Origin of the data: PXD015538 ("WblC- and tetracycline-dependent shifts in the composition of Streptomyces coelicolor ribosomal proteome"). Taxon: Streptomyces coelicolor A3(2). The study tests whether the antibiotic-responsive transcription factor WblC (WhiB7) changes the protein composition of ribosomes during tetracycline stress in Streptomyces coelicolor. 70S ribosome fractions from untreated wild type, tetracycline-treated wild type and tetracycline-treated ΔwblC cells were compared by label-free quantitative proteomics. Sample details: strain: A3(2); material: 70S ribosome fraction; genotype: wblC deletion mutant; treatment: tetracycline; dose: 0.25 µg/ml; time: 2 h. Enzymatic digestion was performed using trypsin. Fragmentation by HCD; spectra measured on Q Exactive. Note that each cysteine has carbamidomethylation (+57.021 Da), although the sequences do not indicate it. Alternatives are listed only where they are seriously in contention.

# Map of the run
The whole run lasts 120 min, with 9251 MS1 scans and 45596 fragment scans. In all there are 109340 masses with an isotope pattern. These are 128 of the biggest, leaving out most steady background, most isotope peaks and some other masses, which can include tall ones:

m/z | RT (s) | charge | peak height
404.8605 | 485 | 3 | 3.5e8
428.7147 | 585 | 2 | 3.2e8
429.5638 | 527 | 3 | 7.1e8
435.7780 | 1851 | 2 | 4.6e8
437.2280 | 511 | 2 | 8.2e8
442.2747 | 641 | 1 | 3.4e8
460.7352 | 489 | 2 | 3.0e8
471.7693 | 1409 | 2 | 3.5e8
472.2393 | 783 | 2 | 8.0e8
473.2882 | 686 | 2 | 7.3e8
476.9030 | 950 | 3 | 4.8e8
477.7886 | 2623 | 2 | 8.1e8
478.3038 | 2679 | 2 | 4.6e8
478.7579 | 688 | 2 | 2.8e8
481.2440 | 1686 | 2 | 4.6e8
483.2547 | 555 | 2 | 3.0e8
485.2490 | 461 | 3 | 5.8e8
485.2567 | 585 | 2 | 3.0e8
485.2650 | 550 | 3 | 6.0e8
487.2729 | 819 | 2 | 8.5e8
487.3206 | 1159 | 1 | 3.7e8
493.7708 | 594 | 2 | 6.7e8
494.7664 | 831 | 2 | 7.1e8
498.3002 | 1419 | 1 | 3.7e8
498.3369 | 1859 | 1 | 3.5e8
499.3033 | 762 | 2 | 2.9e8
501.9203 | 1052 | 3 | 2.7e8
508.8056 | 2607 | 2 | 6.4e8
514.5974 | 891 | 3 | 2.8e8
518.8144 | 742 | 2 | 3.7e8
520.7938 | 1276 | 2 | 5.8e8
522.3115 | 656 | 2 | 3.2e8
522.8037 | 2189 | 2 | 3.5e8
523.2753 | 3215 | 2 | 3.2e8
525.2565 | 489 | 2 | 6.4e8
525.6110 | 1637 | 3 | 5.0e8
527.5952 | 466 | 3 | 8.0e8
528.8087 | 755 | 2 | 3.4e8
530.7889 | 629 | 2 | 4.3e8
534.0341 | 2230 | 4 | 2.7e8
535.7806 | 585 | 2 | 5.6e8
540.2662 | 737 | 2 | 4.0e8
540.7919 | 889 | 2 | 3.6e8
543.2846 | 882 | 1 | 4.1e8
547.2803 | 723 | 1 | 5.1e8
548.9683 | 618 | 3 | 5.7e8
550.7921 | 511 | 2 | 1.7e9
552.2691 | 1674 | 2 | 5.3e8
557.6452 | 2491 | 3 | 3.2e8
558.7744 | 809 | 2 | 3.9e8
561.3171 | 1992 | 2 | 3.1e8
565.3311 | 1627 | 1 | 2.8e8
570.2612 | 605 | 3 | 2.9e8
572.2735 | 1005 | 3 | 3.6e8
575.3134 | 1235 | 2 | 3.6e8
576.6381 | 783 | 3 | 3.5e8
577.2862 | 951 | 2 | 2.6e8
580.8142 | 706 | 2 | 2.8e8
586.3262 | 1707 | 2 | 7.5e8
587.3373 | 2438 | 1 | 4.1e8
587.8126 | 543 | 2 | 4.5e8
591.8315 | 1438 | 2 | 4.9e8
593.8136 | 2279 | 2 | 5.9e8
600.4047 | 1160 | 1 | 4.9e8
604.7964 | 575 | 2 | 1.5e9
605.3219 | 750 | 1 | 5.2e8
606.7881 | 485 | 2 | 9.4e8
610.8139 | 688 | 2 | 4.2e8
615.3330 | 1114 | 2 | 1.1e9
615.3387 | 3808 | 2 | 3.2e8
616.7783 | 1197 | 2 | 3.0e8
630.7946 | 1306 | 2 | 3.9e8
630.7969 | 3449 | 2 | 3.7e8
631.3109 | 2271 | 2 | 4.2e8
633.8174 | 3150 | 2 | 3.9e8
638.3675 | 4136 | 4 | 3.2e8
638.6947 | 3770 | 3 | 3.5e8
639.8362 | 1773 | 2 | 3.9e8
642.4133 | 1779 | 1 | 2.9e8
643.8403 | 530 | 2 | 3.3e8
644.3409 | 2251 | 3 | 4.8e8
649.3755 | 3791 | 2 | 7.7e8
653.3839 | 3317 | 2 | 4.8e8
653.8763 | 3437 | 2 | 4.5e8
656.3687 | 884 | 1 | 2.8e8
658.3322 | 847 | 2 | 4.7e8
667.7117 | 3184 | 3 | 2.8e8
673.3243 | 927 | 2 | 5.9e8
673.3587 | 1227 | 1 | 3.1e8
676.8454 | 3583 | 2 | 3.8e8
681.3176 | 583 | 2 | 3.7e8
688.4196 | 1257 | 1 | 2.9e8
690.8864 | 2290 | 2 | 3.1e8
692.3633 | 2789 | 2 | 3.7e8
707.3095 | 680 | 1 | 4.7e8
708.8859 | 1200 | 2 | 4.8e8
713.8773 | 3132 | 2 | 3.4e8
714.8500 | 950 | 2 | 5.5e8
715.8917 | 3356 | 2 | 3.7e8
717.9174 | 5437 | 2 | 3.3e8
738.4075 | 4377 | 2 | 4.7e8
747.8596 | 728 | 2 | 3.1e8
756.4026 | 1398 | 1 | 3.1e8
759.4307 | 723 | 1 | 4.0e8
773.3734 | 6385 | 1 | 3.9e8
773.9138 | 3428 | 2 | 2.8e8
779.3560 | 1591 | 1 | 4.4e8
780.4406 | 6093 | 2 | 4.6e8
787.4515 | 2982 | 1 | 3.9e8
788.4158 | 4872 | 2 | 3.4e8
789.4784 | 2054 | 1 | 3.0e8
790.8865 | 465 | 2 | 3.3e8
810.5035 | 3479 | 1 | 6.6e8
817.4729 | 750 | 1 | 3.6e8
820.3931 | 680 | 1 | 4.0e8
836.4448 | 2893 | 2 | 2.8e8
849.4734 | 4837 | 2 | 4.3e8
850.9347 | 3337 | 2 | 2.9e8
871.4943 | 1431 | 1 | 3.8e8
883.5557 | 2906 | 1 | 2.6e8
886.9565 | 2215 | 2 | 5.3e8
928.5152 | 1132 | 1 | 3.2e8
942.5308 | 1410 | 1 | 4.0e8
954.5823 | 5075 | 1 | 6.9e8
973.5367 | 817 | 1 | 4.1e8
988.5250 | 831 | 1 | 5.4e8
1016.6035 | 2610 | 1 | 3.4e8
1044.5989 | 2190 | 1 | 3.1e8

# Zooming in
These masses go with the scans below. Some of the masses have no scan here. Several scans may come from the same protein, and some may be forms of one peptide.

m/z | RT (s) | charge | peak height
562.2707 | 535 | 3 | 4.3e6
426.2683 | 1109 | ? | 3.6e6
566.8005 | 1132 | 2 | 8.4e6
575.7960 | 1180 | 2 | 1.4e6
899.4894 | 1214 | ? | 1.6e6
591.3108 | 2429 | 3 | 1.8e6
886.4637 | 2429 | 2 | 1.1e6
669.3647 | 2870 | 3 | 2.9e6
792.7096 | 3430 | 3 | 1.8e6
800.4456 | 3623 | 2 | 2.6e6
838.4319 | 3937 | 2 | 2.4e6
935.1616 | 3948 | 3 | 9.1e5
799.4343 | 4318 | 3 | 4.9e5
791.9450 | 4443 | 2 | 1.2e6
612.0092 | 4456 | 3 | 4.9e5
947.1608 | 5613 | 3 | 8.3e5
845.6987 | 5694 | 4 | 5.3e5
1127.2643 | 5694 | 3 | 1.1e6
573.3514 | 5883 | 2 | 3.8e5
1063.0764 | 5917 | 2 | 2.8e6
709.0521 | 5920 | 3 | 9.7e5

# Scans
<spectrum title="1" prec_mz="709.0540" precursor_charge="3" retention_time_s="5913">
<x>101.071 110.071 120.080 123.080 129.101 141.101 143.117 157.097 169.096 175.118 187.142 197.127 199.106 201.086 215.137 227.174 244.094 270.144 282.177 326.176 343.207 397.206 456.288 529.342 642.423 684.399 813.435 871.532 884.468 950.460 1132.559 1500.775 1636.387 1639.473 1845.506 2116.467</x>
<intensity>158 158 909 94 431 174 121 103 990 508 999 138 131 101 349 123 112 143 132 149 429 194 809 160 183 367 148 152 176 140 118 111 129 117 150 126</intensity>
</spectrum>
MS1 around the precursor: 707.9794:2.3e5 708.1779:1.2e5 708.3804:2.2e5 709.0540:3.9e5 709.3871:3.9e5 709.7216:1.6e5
Call: TITPALPAVETFAELDLPAR
Reliability: 90%
Source protein: DEAD-box RNA helicase (SCO3732, Q9L0X2)
Peak annotations: a2 (187.142); internal PA (169.096); F immonium (120.080); y4 (456.288); y1 (175.118); y3 (343.207); y6 (684.399); b2 (215.137); internal PAVE (397.206); y8 (884.468); internal PA-CO (141.101); y3-NH3 (326.176); y7 (813.435); internal TPA (270.144); b2-H2O (197.127); internal PAL (282.177); internal TP (199.106); internal AE (201.086)

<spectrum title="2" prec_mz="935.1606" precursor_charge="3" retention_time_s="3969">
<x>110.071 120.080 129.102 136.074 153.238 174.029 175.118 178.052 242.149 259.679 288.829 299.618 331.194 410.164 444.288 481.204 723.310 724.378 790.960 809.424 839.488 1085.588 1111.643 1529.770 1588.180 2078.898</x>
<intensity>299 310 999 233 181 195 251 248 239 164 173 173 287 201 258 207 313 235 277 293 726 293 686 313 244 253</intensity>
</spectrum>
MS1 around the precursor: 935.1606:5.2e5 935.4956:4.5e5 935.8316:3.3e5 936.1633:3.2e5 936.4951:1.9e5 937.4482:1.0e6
Call: unidentified

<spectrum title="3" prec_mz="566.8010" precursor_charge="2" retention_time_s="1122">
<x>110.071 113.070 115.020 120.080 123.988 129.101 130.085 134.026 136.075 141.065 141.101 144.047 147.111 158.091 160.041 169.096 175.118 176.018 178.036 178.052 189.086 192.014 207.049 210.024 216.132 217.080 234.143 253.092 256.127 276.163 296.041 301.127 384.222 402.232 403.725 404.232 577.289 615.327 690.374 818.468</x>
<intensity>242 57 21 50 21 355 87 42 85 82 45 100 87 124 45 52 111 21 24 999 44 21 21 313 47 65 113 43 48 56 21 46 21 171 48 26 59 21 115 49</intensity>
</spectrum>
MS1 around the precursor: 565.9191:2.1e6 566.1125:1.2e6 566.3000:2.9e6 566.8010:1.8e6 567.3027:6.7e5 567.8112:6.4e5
Call: no confident match

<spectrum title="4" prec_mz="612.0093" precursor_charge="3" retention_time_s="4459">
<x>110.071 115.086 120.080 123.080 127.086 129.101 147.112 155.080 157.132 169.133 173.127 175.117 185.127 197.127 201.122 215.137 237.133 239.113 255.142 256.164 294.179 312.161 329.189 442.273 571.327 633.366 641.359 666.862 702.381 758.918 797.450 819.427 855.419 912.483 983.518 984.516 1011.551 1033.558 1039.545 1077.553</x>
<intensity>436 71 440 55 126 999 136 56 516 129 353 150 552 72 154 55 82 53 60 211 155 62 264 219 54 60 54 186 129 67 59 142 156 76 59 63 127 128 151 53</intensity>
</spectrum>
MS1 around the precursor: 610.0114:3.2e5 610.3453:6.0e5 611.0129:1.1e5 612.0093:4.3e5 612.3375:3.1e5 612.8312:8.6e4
Call: none found

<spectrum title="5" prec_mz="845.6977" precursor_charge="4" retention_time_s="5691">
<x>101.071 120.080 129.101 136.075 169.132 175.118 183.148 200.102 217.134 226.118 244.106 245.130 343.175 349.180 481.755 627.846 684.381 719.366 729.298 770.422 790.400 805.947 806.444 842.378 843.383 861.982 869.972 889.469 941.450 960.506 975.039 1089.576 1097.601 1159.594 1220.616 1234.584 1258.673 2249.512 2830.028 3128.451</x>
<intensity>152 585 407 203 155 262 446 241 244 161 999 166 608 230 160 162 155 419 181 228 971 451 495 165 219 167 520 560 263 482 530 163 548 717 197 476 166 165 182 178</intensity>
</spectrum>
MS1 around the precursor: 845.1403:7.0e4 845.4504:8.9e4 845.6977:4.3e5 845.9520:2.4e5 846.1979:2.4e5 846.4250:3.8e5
Call: MLAALGDQGVTEPFPIQAATLPNSLAGRDVLGR with an M+1 precursor
Reliability: 90%
Source protein: DEAD-box RNA helicase (SCO3732, Q9L0X2)
Peak annotations: F immonium (120.080); y19(2+) (975.039); y17(2+) (869.972); y16(2+) 13C (806.444); y28(3+) (960.506); y16(2+) (805.947); y1 (175.118); a2 (217.134); y15(2+) (770.422); b2 (245.130); y12(2+) (627.846); y13(2+) (684.381); Q immonium (101.071)

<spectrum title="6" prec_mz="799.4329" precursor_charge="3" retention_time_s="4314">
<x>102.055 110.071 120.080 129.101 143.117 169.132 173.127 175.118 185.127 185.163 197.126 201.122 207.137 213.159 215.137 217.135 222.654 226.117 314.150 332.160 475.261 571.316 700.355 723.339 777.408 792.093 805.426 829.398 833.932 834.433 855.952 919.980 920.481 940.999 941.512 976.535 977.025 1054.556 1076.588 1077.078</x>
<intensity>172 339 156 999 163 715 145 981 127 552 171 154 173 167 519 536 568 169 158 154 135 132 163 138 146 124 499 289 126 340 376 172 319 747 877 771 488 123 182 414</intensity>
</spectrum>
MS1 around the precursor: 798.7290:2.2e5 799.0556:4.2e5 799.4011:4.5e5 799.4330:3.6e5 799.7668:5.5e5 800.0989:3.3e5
Call: LMSLAGITPQVTPVRSGEAELAR
Reliability: 90%
Source protein: DEAD-box RNA helicase (SCO3732, Q9L0X2)
Peak annotations: y1 (175.118); y19(2+) (976.535); y18(2+) (940.999); a2 (217.135); y15(2+) (805.426); y16(2+) (855.952); y21(2+) (1076.588); E immonium (102.055); b3-H2O (314.150); b3 (332.160)

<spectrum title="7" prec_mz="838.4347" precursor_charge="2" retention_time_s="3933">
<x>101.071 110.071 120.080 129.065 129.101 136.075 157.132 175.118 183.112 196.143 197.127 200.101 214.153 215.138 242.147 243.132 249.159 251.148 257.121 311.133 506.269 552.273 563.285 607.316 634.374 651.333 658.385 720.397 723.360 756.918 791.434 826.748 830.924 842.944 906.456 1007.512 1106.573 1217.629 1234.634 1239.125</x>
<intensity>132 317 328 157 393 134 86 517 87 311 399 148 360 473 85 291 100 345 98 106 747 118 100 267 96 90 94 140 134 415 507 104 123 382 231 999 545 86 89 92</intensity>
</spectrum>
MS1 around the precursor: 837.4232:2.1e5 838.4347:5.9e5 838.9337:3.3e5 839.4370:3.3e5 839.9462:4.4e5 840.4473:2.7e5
Call: ELAQQVTDALTPYAR
Reliability: 99%
Source protein: DEAD-box RNA helicase (SCO3732, Q9L0X2)
Peak annotations: y9 (1007.512); y4 (506.269); y10 (1106.573); y1 (175.118); y7 (791.434); a2 (215.138); b2 (243.132); y5 (607.316); y8 (906.456); internal AQ (200.101); y6 (720.397); Y immonium (136.075); Q immonium (101.071); b5-H2O (552.273); internal QQ (257.121); b6-H2O (651.333); y11 (1234.634)

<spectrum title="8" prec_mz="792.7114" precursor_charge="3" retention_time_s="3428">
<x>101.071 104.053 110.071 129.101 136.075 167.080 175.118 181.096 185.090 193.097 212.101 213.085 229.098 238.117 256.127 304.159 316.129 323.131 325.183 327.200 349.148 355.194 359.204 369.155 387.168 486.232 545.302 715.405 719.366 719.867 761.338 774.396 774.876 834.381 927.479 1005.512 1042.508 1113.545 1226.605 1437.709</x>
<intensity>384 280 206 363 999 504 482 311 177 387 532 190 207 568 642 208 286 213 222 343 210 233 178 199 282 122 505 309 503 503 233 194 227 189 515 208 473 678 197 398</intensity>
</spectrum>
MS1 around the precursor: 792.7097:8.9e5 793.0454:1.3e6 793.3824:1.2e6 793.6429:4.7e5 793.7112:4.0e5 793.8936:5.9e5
Call: not identified

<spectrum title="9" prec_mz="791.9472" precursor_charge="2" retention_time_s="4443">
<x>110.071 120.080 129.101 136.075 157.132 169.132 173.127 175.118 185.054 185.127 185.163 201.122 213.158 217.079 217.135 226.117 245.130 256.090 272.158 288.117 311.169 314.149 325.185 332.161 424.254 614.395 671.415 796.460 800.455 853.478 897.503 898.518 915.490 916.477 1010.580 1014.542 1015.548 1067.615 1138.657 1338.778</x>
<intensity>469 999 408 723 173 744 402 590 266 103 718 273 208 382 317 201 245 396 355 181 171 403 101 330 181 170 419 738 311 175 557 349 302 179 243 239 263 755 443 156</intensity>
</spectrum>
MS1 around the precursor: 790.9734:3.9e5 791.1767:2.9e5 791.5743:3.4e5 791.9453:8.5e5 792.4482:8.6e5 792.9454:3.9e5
Call: LMSLAGITPQVTPVR
Reliability: 99%
Source protein: DEAD-box RNA helicase (SCO3732, Q9L0X2)
Peak annotations: y10 (1067.615); y7 (796.460); y1 (175.118); y8 (897.503); y11 (1138.657); b3-H2O (314.149); internal SLA (272.158); b3 (332.161); a2 (217.135); b2 (245.130); y9 (1010.580); y13 (1338.778); internal PQV (325.185)

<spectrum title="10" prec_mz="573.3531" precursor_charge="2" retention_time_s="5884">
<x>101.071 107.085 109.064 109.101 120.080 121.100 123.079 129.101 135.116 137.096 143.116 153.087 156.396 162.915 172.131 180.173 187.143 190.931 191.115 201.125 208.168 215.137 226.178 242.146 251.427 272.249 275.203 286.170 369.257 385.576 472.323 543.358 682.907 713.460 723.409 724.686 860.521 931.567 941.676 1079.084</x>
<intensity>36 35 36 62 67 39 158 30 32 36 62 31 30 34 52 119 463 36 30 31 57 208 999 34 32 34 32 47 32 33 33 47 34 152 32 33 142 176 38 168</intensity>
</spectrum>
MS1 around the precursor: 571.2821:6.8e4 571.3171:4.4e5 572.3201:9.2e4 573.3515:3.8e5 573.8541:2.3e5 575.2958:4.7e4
Call: TLAFGLALLAR
Reliability: 99%
Source protein: DEAD-box RNA helicase (SCO3732, Q9L0X2)
Peak annotations: a2 (187.143); b2 (215.137); y9 (931.567); y7 (713.460); y8 (860.521); F immonium (120.080); y5 (543.358); b3 (286.170); internal GLA (242.146); y4 (472.323)

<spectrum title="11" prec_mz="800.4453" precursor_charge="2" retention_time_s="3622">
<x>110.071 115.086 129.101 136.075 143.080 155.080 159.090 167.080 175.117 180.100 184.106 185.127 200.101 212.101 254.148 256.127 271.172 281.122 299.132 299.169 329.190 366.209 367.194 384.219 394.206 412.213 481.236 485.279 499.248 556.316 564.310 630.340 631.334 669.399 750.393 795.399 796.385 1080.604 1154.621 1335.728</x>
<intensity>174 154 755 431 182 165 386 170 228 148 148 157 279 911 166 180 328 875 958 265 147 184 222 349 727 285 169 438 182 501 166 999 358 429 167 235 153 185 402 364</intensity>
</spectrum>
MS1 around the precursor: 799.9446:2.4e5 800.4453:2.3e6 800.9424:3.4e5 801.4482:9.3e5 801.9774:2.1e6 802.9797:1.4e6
Call: RQVTALRAELAESR
Reliability: 70%
Not ruled out: another sequence or form (prob. 30%)
Source protein: Secreted protein (SCO3080, Q9KZ68), if the peptide is right
Peak annotations: b5 (556.316); b4 (485.279); b6 (669.399); y1 (175.117)

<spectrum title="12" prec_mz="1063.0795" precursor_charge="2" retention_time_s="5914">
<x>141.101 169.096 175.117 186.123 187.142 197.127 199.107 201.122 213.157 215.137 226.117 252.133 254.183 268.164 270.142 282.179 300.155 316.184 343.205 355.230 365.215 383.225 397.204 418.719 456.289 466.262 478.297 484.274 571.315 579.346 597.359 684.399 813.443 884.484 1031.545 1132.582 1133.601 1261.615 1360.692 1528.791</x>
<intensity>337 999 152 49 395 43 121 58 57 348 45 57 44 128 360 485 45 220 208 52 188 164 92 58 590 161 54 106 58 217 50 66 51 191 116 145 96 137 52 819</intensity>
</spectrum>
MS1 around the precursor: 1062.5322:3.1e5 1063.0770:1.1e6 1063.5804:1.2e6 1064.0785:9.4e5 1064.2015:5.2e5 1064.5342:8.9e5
The same neutral mass as scan 1, at another charge and at about the same time. The peaks in common include that scan's b2, y1, y3, y4, y6, y7 and y8.
Call: TITPALPAVETFAELDLPAR
Reliability: 99%
Source protein: DEAD-box RNA helicase (SCO3732, Q9L0X2)
Peak annotations: internal PA (169.096); y14 (1528.791); y4 (456.289); internal PAL (282.179); a2 (187.142); internal TPA (270.142); b2 (215.137); internal PA-CO (141.101); b3 (316.184); b6-H2O (579.346); y3 (343.205); y8 (884.484); internal ITPA (383.225); b5-H2O (466.262); y1 (175.117); y10 (1132.582); internal PAV (268.164); internal TP (199.107); y9 (1031.545); b5 (484.274); internal PAVE (397.204); y6 (684.399); y5 (571.315); internal TPA-H2O (252.133); y12 (1360.692); y7 (813.443); b6 (597.359); internal AVE (300.155); b2-H2O (197.127)

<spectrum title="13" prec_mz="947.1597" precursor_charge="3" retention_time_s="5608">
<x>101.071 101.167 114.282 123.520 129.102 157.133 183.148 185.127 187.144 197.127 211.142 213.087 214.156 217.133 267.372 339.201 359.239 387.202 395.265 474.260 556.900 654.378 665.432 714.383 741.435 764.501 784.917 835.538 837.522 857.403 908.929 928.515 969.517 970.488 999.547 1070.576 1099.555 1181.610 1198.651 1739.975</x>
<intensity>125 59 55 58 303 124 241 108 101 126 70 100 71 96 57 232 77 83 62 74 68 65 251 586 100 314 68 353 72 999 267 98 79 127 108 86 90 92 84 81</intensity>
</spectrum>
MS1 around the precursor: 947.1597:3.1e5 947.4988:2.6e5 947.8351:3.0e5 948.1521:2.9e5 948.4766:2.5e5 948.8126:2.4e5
Call: MLAALGDQGVTEPFPIQAATLPNSLAGR with an M+1 precursor
Reliability: 90%
Source protein: DEAD-box RNA helicase (SCO3732, Q9L0X2)
Peak annotations: b9 (857.403); y7 (714.383); internal PIQ (339.201); Q immonium (101.071); y10 (999.547); y9 (928.515); a2 (217.133); y12-NH3 (1181.610); y11 (1070.576); y12 (1198.651); b4 (387.202)

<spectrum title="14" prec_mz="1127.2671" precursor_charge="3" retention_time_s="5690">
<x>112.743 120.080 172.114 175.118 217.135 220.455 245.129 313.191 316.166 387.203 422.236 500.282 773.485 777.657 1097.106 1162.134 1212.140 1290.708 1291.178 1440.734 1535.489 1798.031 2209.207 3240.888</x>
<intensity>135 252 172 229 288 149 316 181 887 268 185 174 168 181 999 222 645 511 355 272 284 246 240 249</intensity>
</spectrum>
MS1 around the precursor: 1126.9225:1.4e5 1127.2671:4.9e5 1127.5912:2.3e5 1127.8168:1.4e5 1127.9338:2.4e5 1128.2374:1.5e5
Call: MLAALGDQGVTEPFPIQAATLPNSLAGRDVLGR with an M+1 precursor
Reliability: 75%
Not ruled out: MLAALGDQ[Deamidated]GVTEPFPIQAATLPNSLAGRDVLGR (prob. 15%)
The extra dalton could be deamidation or an isotope peak.
Source protein: DEAD-box RNA helicase (SCO3732, Q9L0X2)
Peak annotations, assuming the first: y21(2+) (1097.106); b3 (316.166); y23(2+) (1212.140); b2 (245.129); a2 (217.135); b4 (387.203); F immonium (120.080); y1 (175.118); y8(2+) (422.236); b5 (500.282)

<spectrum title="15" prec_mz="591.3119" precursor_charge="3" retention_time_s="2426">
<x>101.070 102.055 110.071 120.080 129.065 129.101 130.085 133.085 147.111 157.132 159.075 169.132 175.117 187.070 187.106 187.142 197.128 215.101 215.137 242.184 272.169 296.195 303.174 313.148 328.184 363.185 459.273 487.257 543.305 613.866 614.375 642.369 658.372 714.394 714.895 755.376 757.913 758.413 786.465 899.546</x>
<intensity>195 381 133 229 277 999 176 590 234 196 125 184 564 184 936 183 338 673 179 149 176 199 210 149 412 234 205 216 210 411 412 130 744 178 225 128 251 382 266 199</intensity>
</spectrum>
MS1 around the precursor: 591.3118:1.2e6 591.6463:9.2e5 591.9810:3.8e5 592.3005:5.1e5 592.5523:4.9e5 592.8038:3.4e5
Call: AGESGSVVTLVTPDQRR
Reliability: 90%
Source protein: DEAD-box RNA helicase (SCO3732, Q9L0X2)
Peak annotations: y1 (175.117); y14(2+) 13C (758.413); E immonium (102.055); b2 (129.065); y14(2+) (757.913); y13(2+) 13C (714.895); y9(2+) (543.305); y3 (459.273); a2 (101.070); y13(2+) (714.394); y11(2+) (642.369); y6-NH3 (755.376)

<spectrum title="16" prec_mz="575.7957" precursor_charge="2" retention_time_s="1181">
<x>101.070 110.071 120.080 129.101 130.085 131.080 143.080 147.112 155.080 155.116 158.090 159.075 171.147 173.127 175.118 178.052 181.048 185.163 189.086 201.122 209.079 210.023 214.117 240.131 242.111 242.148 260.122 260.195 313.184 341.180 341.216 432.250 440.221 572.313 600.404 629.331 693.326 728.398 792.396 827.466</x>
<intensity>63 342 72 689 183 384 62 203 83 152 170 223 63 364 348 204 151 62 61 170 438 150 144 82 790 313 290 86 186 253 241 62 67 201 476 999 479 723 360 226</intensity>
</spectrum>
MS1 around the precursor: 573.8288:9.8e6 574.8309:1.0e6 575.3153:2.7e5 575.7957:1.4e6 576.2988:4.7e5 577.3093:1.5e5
Call: SATVVGGM[Oxidation]SIGR
Reliability: 95%
Source protein: DEAD-box RNA helicase (SCO3732, Q9L0X2)
Peak annotations: y7-CH4SO (629.331); b3-H2O (242.111); y8-CH4SO (728.398); y7 (693.326); a2 (131.080); y8 (792.396); y1 (175.118); b3 (260.122); b4-H2O (341.180); y9-CH4SO (827.466); b2 (159.075); y6-CH4SO (572.313); internal VVGG (313.184); y1-NH3 (158.090); internal VGG (214.117); y4 (432.250)

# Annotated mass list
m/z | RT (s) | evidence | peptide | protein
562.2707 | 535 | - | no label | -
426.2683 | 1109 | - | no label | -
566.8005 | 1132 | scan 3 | no label | -
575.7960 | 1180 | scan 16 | SATVVGGM[Oxidation]SIGR | DEAD-box RNA helicase (Q9L0X2)
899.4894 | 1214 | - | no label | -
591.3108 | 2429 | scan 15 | AGESGSVVTLVTPDQRR | DEAD-box RNA helicase (Q9L0X2)
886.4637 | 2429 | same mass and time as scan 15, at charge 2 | AGESGSVVTLVTPDQRR | DEAD-box RNA helicase (Q9L0X2)
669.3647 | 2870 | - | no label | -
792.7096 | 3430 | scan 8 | no label | -
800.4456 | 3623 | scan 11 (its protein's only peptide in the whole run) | RQVTALRAELAESR (uncertain) | Secreted protein (Q9KZ68), if the peptide is right (rests on one peptide)
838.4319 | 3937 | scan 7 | ELAQQVTDALTPYAR | DEAD-box RNA helicase (Q9L0X2)
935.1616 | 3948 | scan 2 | no label | -
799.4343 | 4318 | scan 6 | LMSLAGITPQVTPVRSGEAELAR | DEAD-box RNA helicase (Q9L0X2)
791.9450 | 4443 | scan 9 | LMSLAGITPQVTPVR | DEAD-box RNA helicase (Q9L0X2)
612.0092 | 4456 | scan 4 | no label | -
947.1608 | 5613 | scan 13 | MLAALGDQGVTEPFPIQAATLPNSLAGR with an M+1 precursor | DEAD-box RNA helicase (Q9L0X2)
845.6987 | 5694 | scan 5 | MLAALGDQGVTEPFPIQAATLPNSLAGRDVLGR with an M+1 precursor | DEAD-box RNA helicase (Q9L0X2)
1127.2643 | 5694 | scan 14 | MLAALGDQGVTEPFPIQAATLPNSLAGRDVLGR with an M+1 precursor (uncertain) | DEAD-box RNA helicase (Q9L0X2)
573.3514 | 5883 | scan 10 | TLAFGLALLAR | DEAD-box RNA helicase (Q9L0X2)
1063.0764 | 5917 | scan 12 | TITPALPAVETFAELDLPAR | DEAD-box RNA helicase (Q9L0X2)
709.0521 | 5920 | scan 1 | TITPALPAVETFAELDLPAR | DEAD-box RNA helicase (Q9L0X2)

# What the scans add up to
- Scans 1, 5, 6, 7, 9, 10, 12, 13, 14, 15 and 16: 9 peptides of DEAD-box RNA helicase (SCO3732, Q9L0X2). These scans cover residues 46-98, 106-116, 137-151, 157-168, 388-404 and 409-431 of its 528 residues.